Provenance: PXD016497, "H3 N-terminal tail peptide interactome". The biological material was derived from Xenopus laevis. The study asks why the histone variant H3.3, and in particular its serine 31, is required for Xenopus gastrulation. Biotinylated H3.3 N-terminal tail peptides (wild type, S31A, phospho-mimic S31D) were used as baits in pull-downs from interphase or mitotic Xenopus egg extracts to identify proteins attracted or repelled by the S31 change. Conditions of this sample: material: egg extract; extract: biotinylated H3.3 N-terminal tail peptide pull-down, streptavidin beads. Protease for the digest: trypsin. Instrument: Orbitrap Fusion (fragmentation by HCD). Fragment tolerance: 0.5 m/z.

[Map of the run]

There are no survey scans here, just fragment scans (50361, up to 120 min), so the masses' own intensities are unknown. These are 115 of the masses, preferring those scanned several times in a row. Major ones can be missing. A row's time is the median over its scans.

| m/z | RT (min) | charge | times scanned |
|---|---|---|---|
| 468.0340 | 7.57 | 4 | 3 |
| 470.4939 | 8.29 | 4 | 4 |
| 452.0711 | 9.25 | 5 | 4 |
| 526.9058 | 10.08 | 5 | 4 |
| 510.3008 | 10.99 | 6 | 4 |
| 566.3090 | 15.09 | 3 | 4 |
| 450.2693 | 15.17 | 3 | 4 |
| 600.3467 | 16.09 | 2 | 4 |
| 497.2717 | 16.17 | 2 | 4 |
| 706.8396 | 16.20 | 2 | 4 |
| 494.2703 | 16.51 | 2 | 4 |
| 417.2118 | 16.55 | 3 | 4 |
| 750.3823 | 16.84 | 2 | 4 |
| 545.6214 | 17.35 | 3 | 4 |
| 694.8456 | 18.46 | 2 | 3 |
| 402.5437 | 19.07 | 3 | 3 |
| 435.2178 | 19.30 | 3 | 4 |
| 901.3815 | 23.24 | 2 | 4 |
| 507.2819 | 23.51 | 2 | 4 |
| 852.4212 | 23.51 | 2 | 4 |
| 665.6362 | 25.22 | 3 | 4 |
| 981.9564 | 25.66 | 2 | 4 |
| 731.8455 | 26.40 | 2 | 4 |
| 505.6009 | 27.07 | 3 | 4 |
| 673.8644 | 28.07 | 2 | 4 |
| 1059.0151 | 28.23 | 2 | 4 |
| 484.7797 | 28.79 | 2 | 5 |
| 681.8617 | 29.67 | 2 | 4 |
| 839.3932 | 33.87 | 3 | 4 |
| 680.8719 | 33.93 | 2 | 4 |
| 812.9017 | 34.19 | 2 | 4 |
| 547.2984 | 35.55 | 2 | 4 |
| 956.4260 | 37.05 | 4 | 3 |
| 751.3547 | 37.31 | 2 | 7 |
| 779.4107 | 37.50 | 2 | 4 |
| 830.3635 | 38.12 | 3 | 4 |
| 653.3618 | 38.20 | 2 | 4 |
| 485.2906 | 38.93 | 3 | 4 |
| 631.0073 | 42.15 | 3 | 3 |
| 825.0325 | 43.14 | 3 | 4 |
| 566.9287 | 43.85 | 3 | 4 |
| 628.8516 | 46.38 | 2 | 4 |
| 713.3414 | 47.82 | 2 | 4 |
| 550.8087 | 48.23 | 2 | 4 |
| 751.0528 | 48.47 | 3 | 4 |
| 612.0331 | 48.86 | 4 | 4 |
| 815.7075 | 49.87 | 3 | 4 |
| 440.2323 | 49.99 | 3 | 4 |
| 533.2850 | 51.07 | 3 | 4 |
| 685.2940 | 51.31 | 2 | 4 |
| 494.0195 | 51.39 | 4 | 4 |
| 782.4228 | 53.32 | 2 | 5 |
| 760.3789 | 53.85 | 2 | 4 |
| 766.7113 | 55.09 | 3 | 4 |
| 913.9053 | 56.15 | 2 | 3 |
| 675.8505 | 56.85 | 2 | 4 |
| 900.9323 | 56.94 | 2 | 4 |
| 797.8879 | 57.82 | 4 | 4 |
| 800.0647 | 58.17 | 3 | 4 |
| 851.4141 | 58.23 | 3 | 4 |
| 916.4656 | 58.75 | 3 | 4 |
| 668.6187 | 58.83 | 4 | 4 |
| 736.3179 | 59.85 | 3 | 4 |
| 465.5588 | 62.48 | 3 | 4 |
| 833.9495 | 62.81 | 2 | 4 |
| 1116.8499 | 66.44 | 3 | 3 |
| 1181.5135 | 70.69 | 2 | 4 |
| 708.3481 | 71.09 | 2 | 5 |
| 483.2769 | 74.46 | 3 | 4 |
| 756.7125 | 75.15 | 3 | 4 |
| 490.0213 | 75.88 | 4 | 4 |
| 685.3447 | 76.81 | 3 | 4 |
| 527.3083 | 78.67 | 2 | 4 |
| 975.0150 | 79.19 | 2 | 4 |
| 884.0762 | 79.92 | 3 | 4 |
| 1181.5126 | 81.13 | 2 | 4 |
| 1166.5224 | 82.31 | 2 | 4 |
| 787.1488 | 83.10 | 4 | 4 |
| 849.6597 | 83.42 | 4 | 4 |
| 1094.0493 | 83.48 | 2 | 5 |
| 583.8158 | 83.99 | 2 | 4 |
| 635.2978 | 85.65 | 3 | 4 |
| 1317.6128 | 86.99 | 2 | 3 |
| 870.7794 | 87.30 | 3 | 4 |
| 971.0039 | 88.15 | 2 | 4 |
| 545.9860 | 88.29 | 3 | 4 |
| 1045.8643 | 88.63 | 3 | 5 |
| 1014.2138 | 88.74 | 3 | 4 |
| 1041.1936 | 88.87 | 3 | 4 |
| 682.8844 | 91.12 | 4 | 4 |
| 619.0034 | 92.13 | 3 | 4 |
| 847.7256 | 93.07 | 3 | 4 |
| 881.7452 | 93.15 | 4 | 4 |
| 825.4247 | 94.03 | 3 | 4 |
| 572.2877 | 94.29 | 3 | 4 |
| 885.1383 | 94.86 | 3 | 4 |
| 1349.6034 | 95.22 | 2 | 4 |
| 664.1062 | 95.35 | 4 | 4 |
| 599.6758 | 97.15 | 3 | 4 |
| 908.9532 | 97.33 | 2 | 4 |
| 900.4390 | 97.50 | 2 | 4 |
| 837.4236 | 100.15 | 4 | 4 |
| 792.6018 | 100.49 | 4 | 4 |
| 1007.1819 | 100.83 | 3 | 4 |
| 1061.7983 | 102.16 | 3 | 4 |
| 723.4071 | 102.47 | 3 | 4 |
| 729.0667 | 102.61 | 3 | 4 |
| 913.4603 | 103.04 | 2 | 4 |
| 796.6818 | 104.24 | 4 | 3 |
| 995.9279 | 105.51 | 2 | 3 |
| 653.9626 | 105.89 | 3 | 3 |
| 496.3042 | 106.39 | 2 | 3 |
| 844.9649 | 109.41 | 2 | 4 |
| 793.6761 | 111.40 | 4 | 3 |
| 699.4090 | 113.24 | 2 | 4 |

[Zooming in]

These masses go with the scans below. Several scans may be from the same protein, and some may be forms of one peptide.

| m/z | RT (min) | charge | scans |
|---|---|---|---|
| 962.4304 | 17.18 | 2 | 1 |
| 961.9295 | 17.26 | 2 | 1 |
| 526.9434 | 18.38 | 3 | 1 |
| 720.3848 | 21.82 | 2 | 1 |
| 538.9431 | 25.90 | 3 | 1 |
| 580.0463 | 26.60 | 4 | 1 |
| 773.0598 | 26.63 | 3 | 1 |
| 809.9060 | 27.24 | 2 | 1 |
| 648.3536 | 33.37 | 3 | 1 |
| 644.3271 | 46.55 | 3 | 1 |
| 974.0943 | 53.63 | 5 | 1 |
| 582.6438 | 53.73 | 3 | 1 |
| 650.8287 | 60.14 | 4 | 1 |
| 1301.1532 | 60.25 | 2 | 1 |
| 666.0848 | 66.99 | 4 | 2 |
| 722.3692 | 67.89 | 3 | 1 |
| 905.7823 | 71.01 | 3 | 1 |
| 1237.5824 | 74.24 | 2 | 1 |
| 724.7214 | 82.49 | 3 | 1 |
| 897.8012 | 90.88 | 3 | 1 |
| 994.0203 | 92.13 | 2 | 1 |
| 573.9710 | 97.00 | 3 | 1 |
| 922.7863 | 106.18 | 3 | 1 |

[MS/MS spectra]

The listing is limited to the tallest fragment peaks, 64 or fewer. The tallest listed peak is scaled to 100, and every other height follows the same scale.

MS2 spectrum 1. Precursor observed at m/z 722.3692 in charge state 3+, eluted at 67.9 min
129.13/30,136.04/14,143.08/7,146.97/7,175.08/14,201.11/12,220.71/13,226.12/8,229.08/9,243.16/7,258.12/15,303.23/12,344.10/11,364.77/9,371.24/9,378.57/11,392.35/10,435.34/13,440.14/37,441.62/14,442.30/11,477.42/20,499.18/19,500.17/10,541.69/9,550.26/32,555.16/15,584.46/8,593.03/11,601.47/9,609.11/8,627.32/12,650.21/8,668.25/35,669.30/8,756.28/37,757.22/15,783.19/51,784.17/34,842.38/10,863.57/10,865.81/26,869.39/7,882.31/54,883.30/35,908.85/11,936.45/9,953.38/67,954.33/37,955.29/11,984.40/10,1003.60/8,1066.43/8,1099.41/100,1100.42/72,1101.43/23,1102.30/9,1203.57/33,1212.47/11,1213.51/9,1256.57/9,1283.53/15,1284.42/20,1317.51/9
Interpretation: TRLQQELDDIAVDLDHQR
Probability correct: 0.99
Alternative assignments: none
From: a variant or close relative of Myosin-9 (myh9.L, O93522)
Explained peaks: y1 (175.08) | y3 (440.14) | y3++ (220.71) | y4 (555.16) | y5 (668.25) | y6 (783.19) | y6++ (392.35) | y7 (882.31) | y7++ (441.62) | y8 (953.38) | y8++ (477.42) | y9 (1066.43) | b2 (258.12) | b3 (371.24) | b4 (499.18) | b5 (627.32) | b6 (756.28) | b6++ (378.57) | b7 (869.39) | b7++ (435.34) | b8 (984.40) | b9 (1099.41) | b9++ (550.26) | b10 (1212.47) | b11 (1283.53) | b15++ (863.57) | y2-H2O++ (143.08) | y5-H2O (650.21) | b5-H2O (609.11) | b9-NH3++ or b9-H2O++ (541.69) | y5 iso1 (669.30) | b6 iso1 (757.22) | y7 iso1 (883.30) | b9 iso1 (1100.42) | b10 iso1 (1213.51)

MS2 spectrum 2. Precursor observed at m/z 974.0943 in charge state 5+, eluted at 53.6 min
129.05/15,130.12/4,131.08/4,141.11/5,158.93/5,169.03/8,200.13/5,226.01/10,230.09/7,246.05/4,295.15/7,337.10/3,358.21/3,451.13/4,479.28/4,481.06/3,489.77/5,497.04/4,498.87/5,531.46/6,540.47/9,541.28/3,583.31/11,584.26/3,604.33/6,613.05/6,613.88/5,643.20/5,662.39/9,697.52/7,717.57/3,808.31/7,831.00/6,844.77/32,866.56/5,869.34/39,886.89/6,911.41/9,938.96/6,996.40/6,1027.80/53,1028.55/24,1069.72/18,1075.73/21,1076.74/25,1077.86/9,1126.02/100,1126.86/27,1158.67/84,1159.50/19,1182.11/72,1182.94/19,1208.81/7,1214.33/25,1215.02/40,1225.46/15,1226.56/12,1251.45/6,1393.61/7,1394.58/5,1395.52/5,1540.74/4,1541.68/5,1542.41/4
Interpretation: unassigned

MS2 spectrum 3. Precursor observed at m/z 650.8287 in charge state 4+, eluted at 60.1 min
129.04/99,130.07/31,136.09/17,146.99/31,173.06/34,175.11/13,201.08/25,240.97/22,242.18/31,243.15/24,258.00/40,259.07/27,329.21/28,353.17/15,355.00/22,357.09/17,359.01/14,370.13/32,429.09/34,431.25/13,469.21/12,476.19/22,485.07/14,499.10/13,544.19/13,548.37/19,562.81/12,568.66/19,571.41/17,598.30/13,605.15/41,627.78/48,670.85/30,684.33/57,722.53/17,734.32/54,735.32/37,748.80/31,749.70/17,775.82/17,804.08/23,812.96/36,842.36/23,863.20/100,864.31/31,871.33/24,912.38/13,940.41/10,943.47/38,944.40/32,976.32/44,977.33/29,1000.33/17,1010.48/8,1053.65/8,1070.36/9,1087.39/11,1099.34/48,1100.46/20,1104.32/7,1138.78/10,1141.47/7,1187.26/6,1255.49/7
Interpretation: LKQVEDEKNGLLEQLEEEEEAK
Probability correct: 0.99
Alternative assignments: none
From: a variant or close relative of Myosin-9 (myh9.L, O93522)
Explained peaks: y1 (146.99) | y4 (476.19) | y5 (605.15) | y6 (734.32) | y7 (863.20) | y8 (976.32) | y9 (1104.32) | b2 (242.18) | b3 (370.13) | b4 (469.21) | b5 (598.30) | b6++ (357.09) | b7 (842.36) | b10 (1141.47) | b10++ (571.41) | b11++ (627.78) | b12++ (684.33) | b13++ (748.80) | b14++ (812.96) | y1-H2O (129.04) | y2-NH3 (201.08) | y9-NH3 (1087.39) | b3-NH3 (353.17) | y15-NH3++ or y15-H2O++ (871.33) | y7 iso1 (864.31) | y8 iso1 (977.33)

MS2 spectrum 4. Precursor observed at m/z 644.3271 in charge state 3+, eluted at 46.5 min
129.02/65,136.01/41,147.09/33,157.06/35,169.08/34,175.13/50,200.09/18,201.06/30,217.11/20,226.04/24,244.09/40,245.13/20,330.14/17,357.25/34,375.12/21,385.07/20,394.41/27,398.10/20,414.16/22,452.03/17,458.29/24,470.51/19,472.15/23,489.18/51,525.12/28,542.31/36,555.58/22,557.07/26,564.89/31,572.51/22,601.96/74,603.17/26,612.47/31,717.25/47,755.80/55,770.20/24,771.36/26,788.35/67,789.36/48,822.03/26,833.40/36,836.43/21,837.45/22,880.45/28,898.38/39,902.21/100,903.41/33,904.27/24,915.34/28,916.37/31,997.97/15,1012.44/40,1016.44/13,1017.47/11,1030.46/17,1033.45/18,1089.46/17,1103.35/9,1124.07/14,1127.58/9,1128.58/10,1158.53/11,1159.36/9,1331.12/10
Interpretation: KATLQIDQMNADLNAER
Probability correct: 0.99
Alternative assignments: none
From: a variant or close relative of Myosin-9 (myh9.L, O93522)
Explained peaks: y1 (175.13) | y3 (375.12) | y4 (489.18) | y6 (717.25) | y7 (788.35) | y8++ (452.03) | y9 (1033.45) | y16++ (902.21) | b2 (200.09) | b4 (414.16) | b5 (542.31) | b8 (898.38) | y1-H2O (157.06) | y4-NH3 (472.15) | y7-NH3 (771.36) | b8-H2O (880.45)

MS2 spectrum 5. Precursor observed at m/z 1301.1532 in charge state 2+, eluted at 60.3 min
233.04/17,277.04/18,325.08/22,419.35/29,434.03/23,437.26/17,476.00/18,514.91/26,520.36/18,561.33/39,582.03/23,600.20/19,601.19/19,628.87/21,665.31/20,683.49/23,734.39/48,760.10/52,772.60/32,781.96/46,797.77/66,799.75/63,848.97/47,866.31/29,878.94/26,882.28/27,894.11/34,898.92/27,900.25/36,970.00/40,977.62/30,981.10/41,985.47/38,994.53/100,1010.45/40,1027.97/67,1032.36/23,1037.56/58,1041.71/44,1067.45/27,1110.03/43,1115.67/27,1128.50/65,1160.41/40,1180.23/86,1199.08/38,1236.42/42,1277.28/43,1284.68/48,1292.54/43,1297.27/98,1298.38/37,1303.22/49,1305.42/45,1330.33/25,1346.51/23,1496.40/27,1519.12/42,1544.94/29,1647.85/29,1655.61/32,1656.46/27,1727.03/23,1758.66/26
Interpretation: LKQVEDEKNGLLEQLEEEEEAK via the M+1 peak
Probability correct: 0.45
Alternative assignments: other (prob. 0.55)
From: a variant or close relative of Myosin-9 (myh9.L, O93522), if the peptide is right
Explained peaks: y4 (476.00) | y6 (734.39) | y11 (1346.51) | y15 (1758.66) | y20++ (1180.23) | b9-NH3 (1067.45)

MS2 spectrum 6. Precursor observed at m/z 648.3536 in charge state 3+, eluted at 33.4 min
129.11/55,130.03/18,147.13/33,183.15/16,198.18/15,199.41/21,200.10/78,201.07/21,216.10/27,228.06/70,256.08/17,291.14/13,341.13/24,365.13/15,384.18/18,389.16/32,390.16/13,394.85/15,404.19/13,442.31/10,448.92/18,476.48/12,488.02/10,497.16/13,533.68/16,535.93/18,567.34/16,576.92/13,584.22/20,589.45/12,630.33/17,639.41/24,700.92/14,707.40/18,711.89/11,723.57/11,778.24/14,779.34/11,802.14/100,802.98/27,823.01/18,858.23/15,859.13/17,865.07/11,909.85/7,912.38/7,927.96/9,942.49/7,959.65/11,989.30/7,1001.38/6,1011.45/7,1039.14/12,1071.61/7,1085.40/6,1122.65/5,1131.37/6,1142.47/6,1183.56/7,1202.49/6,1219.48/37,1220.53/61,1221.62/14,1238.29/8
Interpretation: NILPASKPASSVASTEVSGK
Probability correct: 0.99
Alternative assignments: none
From: Anillin (anln, Q801E2)
Explained peaks: y1 (147.13) | y3 (291.14) | y7 (707.40) | y8 (778.24) | y12 (1122.65) | y13 (1219.48) | y17++ (802.14) | y18++ (858.23) | b2 (228.06) | b3 (341.13) | b11++ (533.68) | y1-H2O (129.11) | y13-NH3 (1202.49) | a2 (200.10)

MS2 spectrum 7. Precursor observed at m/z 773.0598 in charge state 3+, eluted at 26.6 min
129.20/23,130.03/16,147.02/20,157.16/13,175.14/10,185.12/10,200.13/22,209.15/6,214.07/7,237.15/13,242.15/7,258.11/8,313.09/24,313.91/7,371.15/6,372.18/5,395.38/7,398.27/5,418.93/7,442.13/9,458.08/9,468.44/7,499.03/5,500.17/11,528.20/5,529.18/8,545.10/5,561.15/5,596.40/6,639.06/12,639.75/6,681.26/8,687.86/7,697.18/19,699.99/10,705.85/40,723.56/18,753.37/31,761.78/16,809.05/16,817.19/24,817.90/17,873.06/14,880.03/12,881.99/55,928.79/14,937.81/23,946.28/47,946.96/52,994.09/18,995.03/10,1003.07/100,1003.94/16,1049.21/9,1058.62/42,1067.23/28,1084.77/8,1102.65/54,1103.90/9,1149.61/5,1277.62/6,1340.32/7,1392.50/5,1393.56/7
Interpretation: IAQLEEQLDSETKERQNASK
Probability correct: 0.99
Alternative assignments: none
From: a variant or close relative of Myosin-9 (myh9.L, O93522)
Explained peaks: y1 (147.02) | y11 (1277.62) | y11++ (639.75) | y12 (1392.50) | y12++ (697.18) | y13++ (753.37) | y14++ (817.19) | y15++ (881.99) | y16++ (946.28) | y17++ (1003.07) | y18++ (1067.23) | y19++ (1102.65) | b2 (185.12) | b3 (313.09) | y1-H2O (129.20) | y5-H2O (529.18) | y12-H2O++ (687.86) | y15-H2O++ (873.06) | y17-H2O++ (994.09) | y18-H2O+++ (705.85) | a4 (398.27) | a2 or b3++ (157.16)

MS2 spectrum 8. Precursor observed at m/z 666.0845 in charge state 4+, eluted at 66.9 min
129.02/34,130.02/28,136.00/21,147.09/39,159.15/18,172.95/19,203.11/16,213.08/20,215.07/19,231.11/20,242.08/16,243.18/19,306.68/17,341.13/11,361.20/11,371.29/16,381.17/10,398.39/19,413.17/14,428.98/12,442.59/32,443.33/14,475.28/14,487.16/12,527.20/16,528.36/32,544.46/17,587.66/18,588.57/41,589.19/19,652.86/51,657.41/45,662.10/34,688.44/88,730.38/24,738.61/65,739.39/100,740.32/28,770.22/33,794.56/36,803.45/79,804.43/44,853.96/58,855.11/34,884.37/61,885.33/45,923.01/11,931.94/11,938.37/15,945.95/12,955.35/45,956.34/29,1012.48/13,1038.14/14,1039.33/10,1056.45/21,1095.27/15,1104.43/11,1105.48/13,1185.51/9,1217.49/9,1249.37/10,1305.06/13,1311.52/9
Interpretation: LQRELEDATETAEAMNREVNTLK
Probability correct: 0.99
Alternative assignments: none
From: a variant or close relative of Myosin-9 (myh9.L, O93522)
Explained peaks: y1 (147.09) | y3 (361.20) | y4 (475.28) | y9 (1104.43) | y10++ (588.57) | y11++ (652.86) | y12++ (688.44) | y13++ (738.61) | y14++ (803.45) | y15++ (853.96) | b2 (242.08) | b4 (527.20) | b7 (884.37) | b7++ (442.59) | b8 (955.35) | b9 (1056.45) | b10 (1185.51) | y1-H2O (129.02) | y2-NH3 (243.18) | b3-NH3 (381.17) | b8 iso1 (956.34)

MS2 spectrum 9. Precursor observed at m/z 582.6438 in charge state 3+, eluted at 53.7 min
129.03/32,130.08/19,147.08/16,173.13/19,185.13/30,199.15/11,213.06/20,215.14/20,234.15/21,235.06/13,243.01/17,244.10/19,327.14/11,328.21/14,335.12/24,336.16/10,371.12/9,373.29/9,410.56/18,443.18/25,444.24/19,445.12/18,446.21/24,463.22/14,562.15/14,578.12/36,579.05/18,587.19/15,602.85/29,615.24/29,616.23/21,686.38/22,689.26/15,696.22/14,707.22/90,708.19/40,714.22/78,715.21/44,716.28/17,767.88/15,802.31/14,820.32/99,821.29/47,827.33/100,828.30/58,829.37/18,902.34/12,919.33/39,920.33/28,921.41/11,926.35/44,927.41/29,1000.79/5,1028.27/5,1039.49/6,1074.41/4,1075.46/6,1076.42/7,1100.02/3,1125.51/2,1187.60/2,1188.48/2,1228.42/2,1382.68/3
Interpretation: KLEEDVLVLEDQTSK
Probability correct: 0.99
Alternative assignments: none
From: a variant or close relative of Myosin-9 (myh9.L, O93522)
Explained peaks: y1 (147.08) | y2 (234.15) | y3 (335.12) | y4 (463.22) | y5 (578.12) | y6 (707.22) | y7 (820.32) | y7++ (410.56) | y8 (919.33) | b3 (371.12) | b5 (615.24) | b6 (714.22) | b7 (827.33) | b8 (926.35) | b9 (1039.49) | y1-H2O (129.03) | y4-NH3 (446.21) | y6-H2O (689.26) | y7-H2O (802.31) | y8-NH3 (902.34) | b6-H2O (696.22) | a5 (587.19) | y5 iso1 (579.05) | y6 iso1 (708.19) | b6 iso1 (715.21) | y7 iso1 (821.29) | b7 iso1 (828.30) | y8 iso1 (920.33) | b8 iso1 (927.41)

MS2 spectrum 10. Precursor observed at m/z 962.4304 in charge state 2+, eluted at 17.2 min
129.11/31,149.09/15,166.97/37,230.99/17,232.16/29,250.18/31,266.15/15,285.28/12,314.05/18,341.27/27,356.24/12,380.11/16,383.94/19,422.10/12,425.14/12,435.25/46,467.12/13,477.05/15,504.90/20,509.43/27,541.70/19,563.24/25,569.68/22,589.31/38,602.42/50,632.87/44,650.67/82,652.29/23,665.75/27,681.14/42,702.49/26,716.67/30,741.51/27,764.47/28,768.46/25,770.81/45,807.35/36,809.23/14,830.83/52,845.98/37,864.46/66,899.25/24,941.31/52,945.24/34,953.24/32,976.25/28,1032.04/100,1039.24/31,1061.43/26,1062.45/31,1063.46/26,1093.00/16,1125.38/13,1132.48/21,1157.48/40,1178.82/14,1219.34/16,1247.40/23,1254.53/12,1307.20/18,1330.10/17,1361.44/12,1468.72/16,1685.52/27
Interpretation: QMNSTDNAPSNISGASSNK via the M+1 peak
Probability correct: 0.65
Alternative assignments: other (prob. 0.35)
From: Fanconi anemia group J protein homolog (brip1.L, A0A8J1M587), if the peptide is right
Explained peaks: y4 (435.25) | y6 (563.24) | y11 (1061.43) | y12 (1132.48) | y14 (1361.44) | y14++ (681.14) | y1-H2O (129.11) | b3-H2O (356.24) | b9-H2O (941.31) | a2 (232.16) | prec-H2O++ (953.24)

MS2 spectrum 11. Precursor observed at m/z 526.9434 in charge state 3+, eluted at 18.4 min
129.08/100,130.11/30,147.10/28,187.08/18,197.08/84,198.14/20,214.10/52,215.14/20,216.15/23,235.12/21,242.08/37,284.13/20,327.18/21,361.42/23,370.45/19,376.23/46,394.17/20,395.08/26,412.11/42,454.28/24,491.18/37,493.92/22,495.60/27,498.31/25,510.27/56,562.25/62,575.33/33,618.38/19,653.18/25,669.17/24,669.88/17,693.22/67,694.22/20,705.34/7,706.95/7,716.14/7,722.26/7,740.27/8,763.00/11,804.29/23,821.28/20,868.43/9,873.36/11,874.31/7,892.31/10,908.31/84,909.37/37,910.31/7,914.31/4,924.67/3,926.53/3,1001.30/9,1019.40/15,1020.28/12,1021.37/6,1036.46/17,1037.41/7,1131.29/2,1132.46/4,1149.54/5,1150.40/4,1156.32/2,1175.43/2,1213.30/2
Interpretation: QISTLQSQMADTKK
Probability correct: 0.98
Alternative assignments: none
From: a variant or close relative of Myosin-9 (myh9.L, O93522)
Explained peaks: y1 (147.10) | y3 (376.23) | y4 (491.18) | y5 (562.25) | y6 (693.22) | y7 (821.28) | y8 (908.31) | y9 (1036.46) | y10 (1149.54) | y10++ (575.33) | y12++ (669.17) | b2 (242.08) | y1-H2O (129.08) | y7-NH3 (804.29) | y9-NH3 (1019.40) | y10-NH3 (1132.46) | b4-H2O (412.11) | b7-H2O (740.27) | b8-H2O (868.43) | a2 (214.10) | b12++ or b6-H2O (653.18) | y6 iso1 (694.22) | y8 iso1 (909.37) | y9-NH3 iso1 (1020.28) | y9 iso1 (1037.41) | y10 iso1 (1150.40)

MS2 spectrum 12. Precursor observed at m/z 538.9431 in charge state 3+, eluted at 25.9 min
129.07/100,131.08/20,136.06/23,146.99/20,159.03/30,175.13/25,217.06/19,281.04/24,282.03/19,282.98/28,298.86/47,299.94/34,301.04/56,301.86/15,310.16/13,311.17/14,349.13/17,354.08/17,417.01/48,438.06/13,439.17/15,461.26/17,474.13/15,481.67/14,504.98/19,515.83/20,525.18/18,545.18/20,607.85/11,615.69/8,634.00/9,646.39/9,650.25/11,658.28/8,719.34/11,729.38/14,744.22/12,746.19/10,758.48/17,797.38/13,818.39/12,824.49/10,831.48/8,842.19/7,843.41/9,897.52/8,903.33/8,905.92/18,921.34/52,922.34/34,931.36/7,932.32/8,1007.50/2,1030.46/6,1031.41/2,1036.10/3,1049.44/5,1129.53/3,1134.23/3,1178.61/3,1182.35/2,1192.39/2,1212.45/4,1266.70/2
Interpretation: SAMLYKPSSSTLSSR
Probability correct: 0.99
Alternative assignments: none
From: G-patch domain-containing protein (gpatch1.L, A0A974D322)
Explained peaks: y1 (175.13) | y3 (349.13) | y6 (650.25) | y8 (824.49) | y9 (921.34) | y9++ (461.26) | y10 (1049.44) | y10++ (525.18) | y11 (1212.45) | b2 (159.03) | b12 (1266.70) | b12++ (634.00) | y5-H2O (545.18) | a2 (131.08) | imm(Y) (136.06) | y9 iso1 (922.34)

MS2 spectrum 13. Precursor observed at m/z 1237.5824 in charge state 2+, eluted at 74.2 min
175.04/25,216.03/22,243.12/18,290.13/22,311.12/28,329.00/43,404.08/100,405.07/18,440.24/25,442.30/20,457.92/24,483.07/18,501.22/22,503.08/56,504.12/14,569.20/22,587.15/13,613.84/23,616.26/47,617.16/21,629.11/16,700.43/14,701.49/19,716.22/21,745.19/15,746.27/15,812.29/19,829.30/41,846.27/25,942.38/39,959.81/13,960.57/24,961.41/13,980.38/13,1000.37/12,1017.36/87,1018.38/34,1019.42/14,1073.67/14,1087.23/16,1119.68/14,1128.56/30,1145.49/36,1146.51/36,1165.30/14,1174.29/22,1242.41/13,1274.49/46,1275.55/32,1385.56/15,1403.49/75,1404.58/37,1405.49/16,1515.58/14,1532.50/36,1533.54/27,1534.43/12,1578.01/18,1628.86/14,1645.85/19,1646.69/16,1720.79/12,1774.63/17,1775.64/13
Interpretation: ISQLEEELEEEQGNTELVNDR
Probability correct: 0.99
Alternative assignments: none
From: a variant or close relative of Myosin-9 (myh9.L, O93522)
Explained peaks: y1 (175.04) | y2 (290.13) | y3 (404.08) | y4 (503.08) | y5 (616.26) | y6 (745.19) | y7 (846.27) | y9 (1017.36) | y10 (1145.49) | y11 (1274.49) | y12 (1403.49) | y13 (1532.50) | y15 (1774.63) | y18++ (1073.67) | b3 (329.00) | b4 (442.30) | b7 (829.30) | b8 (942.38) | y9-NH3 (1000.37) | y12-H2O (1385.56) | y13-NH3 (1515.58) | b3-H2O (311.12) | b7-NH3 (812.29) | y19-H2O++ or y10-NH3 (1128.56) | y3 iso1 (405.07) | y4 iso1 (504.12) | y5 iso1 (617.16) | y9 iso1 (1018.38) | y11 iso1 (1275.55) | y12 iso1 (1404.58) | y13 iso1 (1533.54) | y15 iso1 (1775.64)

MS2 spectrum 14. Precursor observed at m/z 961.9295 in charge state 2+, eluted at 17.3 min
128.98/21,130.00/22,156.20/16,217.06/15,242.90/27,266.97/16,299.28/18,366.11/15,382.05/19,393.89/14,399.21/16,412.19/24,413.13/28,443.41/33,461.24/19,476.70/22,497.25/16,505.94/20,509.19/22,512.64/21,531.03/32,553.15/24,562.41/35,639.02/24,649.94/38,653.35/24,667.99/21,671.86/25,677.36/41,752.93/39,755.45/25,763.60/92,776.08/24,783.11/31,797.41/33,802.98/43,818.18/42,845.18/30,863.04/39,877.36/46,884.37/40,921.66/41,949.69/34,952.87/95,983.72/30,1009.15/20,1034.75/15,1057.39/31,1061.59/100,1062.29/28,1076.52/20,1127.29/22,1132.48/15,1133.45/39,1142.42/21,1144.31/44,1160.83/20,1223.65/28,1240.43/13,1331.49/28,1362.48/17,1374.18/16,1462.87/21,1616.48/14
Interpretation: QMNSTDNAPSNISGASSNK
Probability correct: 0.99
Alternative assignments: none
From: Fanconi anemia group J protein homolog (brip1.L, A0A8J1M587)
Explained peaks: y8 (763.60) | y9 (877.36) | y11 (1061.59) | y15 (1462.87) | b4 (461.24) | b5 (562.41) | b6 (677.36) | b11-H2O (1142.42) | y12 or a11 (1132.48) | prec-H2O++ (952.87)

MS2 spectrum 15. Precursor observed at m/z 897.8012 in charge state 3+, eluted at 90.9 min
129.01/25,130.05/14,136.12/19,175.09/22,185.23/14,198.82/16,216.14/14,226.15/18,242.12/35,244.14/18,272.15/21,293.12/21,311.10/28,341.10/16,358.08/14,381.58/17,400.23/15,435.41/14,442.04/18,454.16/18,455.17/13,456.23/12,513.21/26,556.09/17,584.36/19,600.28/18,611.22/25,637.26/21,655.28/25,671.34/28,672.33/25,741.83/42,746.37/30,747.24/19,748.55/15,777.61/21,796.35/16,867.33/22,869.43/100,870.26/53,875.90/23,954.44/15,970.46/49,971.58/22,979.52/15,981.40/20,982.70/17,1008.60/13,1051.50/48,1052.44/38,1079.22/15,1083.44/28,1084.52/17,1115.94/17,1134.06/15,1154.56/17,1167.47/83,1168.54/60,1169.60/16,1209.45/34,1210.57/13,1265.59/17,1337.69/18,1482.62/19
Interpretation: SAPPPYTVPDIAPGSSAITPTPDQLAK
Probability correct: 0.90
Alternative assignments: none
From: Target of Myb protein 1 (XELAEV_18025685mg, A0A974HM24)
Explained peaks: y6 (671.34) | y8 (869.43) | y8++ (435.41) | y9 (970.46) | y10 (1083.44) | y11 (1154.56) | y15 (1482.62) | y15++ (741.83) | y16++ (777.61) | b12 (1209.45) | y1-H2O (129.01) | imm(Y) (136.12) | y8 iso1 (870.26) | y9 iso1 (971.58) | y10 iso1 (1084.52) | b12 iso1 (1210.57)

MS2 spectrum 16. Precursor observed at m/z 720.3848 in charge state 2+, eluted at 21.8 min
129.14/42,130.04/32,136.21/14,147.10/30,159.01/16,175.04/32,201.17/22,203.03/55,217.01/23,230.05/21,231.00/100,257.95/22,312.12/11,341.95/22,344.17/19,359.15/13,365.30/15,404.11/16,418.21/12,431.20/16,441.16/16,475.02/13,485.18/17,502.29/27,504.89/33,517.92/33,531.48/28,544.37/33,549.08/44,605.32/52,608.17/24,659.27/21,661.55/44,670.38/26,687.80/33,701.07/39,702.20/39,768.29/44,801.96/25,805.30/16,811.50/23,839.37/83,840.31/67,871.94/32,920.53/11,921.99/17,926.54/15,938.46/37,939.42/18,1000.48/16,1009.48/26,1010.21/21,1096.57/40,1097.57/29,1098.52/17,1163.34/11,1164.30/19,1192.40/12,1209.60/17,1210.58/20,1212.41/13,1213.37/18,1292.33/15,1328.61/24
Interpretation: TELSAVASHQQLR
Probability correct: 0.99
Alternative assignments: none
From: Anillin (anln, Q801E2)
Explained peaks: y1 (175.04) | y4 (544.37) | y6 (768.29) | y7 (839.37) | y8 (938.46) | y9 (1009.48) | y10 (1096.57) | y10++ (549.08) | y11 (1209.60) | y11++ (605.32) | b2 (231.00) | b3 (344.17) | b4 (431.20) | b5 (502.29) | b5-NH3 (485.18) | a2 (203.03) | y8 iso1 (939.42) | y10 iso1 (1097.57)

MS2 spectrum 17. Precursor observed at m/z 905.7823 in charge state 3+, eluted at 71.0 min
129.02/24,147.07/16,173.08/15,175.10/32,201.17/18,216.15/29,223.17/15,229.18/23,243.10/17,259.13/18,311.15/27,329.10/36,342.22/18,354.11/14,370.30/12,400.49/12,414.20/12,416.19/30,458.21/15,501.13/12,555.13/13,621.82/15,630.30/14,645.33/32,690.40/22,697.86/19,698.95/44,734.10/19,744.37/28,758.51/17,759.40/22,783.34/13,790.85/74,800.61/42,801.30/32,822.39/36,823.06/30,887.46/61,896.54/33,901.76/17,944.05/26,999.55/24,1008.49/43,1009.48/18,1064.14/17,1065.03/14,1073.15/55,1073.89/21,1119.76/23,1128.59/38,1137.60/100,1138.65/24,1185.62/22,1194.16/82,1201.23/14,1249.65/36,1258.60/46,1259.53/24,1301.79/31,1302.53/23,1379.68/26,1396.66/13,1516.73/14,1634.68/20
Compared with scan 13, the neutral mass is about 241.17 Da heavier. The peaks in common include scan 13's b3. Shifted by that mass, divided by the ion's charge: scan 13's y1 to 416.19 (y3 here), y3 to 645.33 (y5 here), y4 to 744.37 (y6 here), y9 to 1258.60 (y11 here), y18++ to 1194.16 (y20++ here).
Interpretation: ISQLEEELEEEQGNTELVNDRLK
Probability correct: 0.99
Alternative assignments: none
From: a variant or close relative of Myosin-9 (myh9.L, O93522)
Explained peaks: y1 (147.07) | y3 (416.19) | y5 (645.33) | y6 (744.37) | y11 (1258.60) | y11++ (630.30) | y13++ (758.51) | y14++ (823.06) | y15++ (887.46) | y16++ (944.05) | y17++ (1008.49) | y18++ (1073.15) | y19++ (1137.60) | y20++ (1194.16) | y22++ (1301.79) | b2 (201.17) | b3 (329.10) | y1-H2O (129.02) | y2-NH3 (243.10) | y17-H2O++ (999.55) | y18-H2O++ (1064.14) | y19-H2O++ (1128.59) | b3-H2O (311.15) | a2 (173.08) | a7 (801.30) | a4 or y11-H2O+++ (414.20) | y11 iso1 (1259.53)

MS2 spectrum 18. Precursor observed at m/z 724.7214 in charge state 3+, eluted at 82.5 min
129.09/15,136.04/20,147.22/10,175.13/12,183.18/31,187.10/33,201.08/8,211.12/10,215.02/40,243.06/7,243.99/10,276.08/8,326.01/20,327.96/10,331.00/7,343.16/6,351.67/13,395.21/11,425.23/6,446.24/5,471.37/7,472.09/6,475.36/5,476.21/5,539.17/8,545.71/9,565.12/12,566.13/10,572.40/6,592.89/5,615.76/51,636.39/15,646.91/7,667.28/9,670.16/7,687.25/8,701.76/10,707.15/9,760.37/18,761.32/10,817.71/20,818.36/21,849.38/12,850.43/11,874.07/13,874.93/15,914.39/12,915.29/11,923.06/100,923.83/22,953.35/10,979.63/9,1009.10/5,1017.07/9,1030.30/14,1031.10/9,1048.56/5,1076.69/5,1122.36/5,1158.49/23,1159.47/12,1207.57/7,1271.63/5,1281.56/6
Interpretation: DVIPIDFTIKDNVHGLGYR
Probability correct: 0.99
Alternative assignments: none
From: G-patch domain-containing protein (gpatch1.L, A0A974D322)
Explained peaks: y1 (175.13) | y3 (395.21) | y5 (565.12) | y6++ (351.67) | y9 (1030.30) | y10 (1158.49) | y11 (1271.63) | y11++ (636.39) | y12++ (687.25) | y13++ (760.37) | y14++ (818.36) | y14+++ (545.71) | y15++ (874.93) | y16++ (923.06) | y16+++ (615.76) | y17++ (979.63) | b2 (215.02) | b3 (327.96) | b4 (425.23) | a2 (187.10) | imm(Y) (136.04) | y9 iso1 (1031.10) | y10 iso1 (1159.47)

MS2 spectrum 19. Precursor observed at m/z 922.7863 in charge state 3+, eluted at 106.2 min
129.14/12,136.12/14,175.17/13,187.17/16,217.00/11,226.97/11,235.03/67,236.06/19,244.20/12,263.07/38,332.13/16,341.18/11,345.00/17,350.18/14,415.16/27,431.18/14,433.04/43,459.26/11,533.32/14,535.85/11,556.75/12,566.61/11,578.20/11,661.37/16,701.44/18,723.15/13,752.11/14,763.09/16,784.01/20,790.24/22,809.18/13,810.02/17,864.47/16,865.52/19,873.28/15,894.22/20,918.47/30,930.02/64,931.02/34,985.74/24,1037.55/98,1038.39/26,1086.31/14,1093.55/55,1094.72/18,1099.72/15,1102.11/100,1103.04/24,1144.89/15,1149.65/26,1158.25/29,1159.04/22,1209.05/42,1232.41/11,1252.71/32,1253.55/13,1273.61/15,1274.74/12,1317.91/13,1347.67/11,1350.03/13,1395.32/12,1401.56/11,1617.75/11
Interpretation: DFSTIESQLQDTQELLQEETRQK
Probability correct: 0.99
Alternative assignments: none
From: a variant or close relative of Myosin-9 (myh9.L, O93522)
Explained peaks: y3 (431.18) | y5 (661.37) | y6 (790.24) | y7 (918.47) | y10 (1273.61) | y11 (1401.56) | y11++ (701.44) | y12++ (752.11) | y13 (1617.75) | y14++ (873.28) | y15++ (930.02) | y17++ (1037.55) | y18++ (1102.11) | y20++ (1209.05) | y21++ (1252.71) | b2 (263.07) | b3 (350.18) | y14-H2O++ (864.47) | b3-H2O (332.13) | b4-H2O (433.04) | b12-H2O (1347.67) | a2 (235.03) | b10 or y19-H2O++ (1149.65) | y10 iso1 (1274.74)

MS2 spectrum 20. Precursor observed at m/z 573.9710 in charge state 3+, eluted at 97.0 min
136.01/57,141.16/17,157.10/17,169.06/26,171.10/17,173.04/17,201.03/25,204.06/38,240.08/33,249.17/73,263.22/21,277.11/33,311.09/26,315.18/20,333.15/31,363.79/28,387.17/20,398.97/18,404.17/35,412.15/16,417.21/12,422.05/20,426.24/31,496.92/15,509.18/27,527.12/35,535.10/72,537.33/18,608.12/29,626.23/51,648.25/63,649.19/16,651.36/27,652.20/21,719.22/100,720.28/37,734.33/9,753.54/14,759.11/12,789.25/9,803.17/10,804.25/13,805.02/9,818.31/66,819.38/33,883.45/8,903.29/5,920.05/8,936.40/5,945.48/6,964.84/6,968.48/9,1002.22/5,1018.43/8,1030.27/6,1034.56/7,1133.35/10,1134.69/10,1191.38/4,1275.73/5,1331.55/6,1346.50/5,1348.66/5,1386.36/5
Interpretation: LYPAAADTVVAIMAEGK
Probability correct: 0.99
Alternative assignments: none
From: Malignant T-cell-amplified sequence 1-A (mcts1-a, Q5PPY1)
Explained peaks: y2 (204.06) | y3 (333.15) | y4 (404.17) | y5 (535.10) | y6 (648.25) | y7 (719.22) | y8 (818.31) | y10 (1018.43) | y13 (1275.73) | y14 (1346.50) | y16++ (804.25) | b2 (277.11) | b15++ (759.11) | y3-H2O (315.18) | y4-NH3 (387.17) | a2 (249.17) | a4 (417.21) | imm(Y) (136.01) | y6 iso1 (649.19) | y7 iso1 (720.28) | y8 iso1 (819.38)

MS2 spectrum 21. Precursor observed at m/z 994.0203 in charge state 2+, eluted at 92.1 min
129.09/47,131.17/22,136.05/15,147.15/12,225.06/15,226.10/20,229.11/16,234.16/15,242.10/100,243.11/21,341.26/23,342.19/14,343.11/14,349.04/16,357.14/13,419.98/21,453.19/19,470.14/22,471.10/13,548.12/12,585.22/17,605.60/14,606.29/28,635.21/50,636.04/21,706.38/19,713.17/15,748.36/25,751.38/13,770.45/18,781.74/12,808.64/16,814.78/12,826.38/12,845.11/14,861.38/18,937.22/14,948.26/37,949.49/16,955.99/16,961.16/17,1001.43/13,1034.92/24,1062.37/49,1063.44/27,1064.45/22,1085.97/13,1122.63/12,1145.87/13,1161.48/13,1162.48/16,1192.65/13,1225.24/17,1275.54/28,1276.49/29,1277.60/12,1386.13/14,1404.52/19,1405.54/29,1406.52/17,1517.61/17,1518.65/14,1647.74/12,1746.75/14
Interpretation: LQVELENVNSLLSQADSK
Probability correct: 0.99
Alternative assignments: none
From: a variant or close relative of Myosin-9 (myh9.L, O93522)
Explained peaks: y1 (147.15) | y2 (234.16) | y3 (349.04) | y4 (419.98) | y5 (548.12) | y6 (635.21) | y7 (748.36) | y8 (861.38) | y9 (948.26) | y10 (1062.37) | y11 (1161.48) | y12 (1275.54) | y13 (1404.52) | y14 (1517.61) | b2 (242.10) | b3 (341.26) | b4 (470.14) | b7 (826.38) | y1-H2O (129.09) | b2-NH3 (225.06) | b4-NH3 (453.19) | y6 iso1 (636.04) | y10 iso1 (1063.44) | y14 iso1 (1518.65)

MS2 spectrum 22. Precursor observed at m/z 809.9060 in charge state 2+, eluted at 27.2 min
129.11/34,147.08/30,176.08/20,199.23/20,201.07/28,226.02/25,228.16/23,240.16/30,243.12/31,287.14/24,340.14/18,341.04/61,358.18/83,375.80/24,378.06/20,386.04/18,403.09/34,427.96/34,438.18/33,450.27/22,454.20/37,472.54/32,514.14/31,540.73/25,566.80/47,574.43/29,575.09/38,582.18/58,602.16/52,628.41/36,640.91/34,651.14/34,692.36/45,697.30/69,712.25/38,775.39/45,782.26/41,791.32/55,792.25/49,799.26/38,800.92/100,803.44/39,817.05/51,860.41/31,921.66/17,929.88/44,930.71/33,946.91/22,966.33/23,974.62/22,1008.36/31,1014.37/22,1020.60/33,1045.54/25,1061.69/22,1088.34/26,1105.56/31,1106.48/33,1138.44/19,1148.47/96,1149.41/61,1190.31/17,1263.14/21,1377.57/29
Interpretation: QNDISSTASLAQQQK
Probability correct: 0.99
Alternative assignments: none
From: Anillin (anln, Q801E2)
Explained peaks: y1 (147.08) | y3 (403.09) | y5 (602.16) | y9 (974.62) | y10 (1061.69) | y11 (1148.47) | y11++ (575.09) | b2 (243.12) | b3 (358.18) | b11 (1088.34) | y3-NH3 (386.04) | y6-H2O (697.30) | b2-NH3 (226.02) | b3-H2O (340.14) | b3-NH3 (341.04) | b8-H2O (799.26) | prec-H2O++ (800.92) | y11 iso1 (1149.41)

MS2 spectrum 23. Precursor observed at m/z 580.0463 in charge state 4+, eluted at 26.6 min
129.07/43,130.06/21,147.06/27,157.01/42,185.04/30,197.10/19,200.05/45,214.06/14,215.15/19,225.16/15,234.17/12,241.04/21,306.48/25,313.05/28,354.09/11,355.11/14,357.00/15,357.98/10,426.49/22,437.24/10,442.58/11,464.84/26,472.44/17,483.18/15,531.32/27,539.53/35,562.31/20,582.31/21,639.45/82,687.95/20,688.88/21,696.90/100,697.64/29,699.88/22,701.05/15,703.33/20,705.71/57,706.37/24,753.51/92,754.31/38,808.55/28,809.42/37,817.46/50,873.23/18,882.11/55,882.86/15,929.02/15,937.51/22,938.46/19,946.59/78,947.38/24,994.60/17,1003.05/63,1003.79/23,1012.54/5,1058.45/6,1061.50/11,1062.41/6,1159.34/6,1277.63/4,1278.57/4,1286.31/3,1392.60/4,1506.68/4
Same neutral mass as scan 7, at another charge and at about the same time. Recurring here: that scan's y11++, y12, y12++, y13++, y14++, y15++, y16++ and y17++.
Interpretation: IAQLEEQLDSETKERQNASK
Probability correct: 0.99
Alternative assignments: none
From: a variant or close relative of Myosin-9 (myh9.L, O93522)
Explained peaks: y1 (147.06) | y2 (234.17) | y6 (703.33) | y9 (1061.50) | y9++ (531.32) | y11 (1277.63) | y11++ (639.45) | y12 (1392.60) | y12++ (696.90) | y12+++ (464.84) | y13++ (753.51) | y14++ (817.46) | y15++ (882.11) | y16++ (946.59) | y17++ (1003.05) | b2 (185.04) | b3 (313.05) | y1-H2O (129.07) | y12-H2O++ (687.95) | y16-H2O++ (937.51) | a2 (157.01) | a9 (1012.54) | y11+++ or b4 (426.49) | y9 iso1 (1062.41) | y11 iso1 (1278.57)

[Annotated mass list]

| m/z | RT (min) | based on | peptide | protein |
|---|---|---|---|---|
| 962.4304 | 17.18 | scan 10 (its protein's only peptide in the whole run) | QMNSTDNAPSNISGASSNK via the M+1 peak (uncertain) | brip1.L, if the peptide is right (rests on one peptide) |
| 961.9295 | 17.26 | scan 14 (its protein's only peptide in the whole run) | QMNSTDNAPSNISGASSNK | brip1.L (rests on one peptide) |
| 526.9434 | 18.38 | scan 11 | QISTLQSQMADTKK | a variant or close relative of myh9.L |
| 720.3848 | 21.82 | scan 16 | TELSAVASHQQLR | anln |
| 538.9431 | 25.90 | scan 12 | SAMLYKPSSSTLSSR | gpatch1.L |
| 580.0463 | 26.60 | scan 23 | IAQLEEQLDSETKERQNASK | a variant or close relative of myh9.L |
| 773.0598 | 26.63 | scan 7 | IAQLEEQLDSETKERQNASK | a variant or close relative of myh9.L |
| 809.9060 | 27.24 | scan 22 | QNDISSTASLAQQQK | anln |
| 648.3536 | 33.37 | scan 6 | NILPASKPASSVASTEVSGK | anln |
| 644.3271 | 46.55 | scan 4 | KATLQIDQMNADLNAER | a variant or close relative of myh9.L |
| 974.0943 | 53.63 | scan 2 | unknown | - |
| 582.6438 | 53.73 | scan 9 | KLEEDVLVLEDQTSK | a variant or close relative of myh9.L |
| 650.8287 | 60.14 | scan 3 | LKQVEDEKNGLLEQLEEEEEAK | a variant or close relative of myh9.L |
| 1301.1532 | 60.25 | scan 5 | LKQVEDEKNGLLEQLEEEEEAK via the M+1 peak (only a guess) | a variant or close relative of myh9.L, if the peptide is right |
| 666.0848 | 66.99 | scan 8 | LQRELEDATETAEAMNREVNTLK | a variant or close relative of myh9.L |
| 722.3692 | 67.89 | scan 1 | TRLQQELDDIAVDLDHQR | a variant or close relative of myh9.L |
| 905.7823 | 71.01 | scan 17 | ISQLEEELEEEQGNTELVNDRLK | a variant or close relative of myh9.L |
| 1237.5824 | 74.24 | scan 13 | ISQLEEELEEEQGNTELVNDR | a variant or close relative of myh9.L |
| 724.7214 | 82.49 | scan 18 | DVIPIDFTIKDNVHGLGYR | gpatch1.L |
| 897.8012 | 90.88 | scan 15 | SAPPPYTVPDIAPGSSAITPTPDQLAK | Target of Myb protein 1 (A0A974HM24) |
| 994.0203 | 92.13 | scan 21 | LQVELENVNSLLSQADSK | a variant or close relative of myh9.L |
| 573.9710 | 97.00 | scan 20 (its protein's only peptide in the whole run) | LYPAAADTVVAIMAEGK | mcts1-a (rests on one peptide) |
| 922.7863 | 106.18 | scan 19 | DFSTIESQLQDTQELLQEETRQK | a variant or close relative of myh9.L |

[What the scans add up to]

- Scans 1, 3, 4, 7, 8, 9, 11, 13, 17, 19, 21 and 23: 11 peptides of Myosin-9 (myh9.L, O93522) or of its close relatives. Scan 5 may belong here too.
- Scans 6, 16 and 22: 3 peptides of Anillin (anln, Q801E2). These scans cover residues 95-107, 270-289 and 411-425 of its 1116 residues.
- Scans 12 and 18: 2 peptides of G-patch domain-containing protein (gpatch1.L, A0A974D322). These scans cover residues 221-239 and 548-562 of its 917 residues.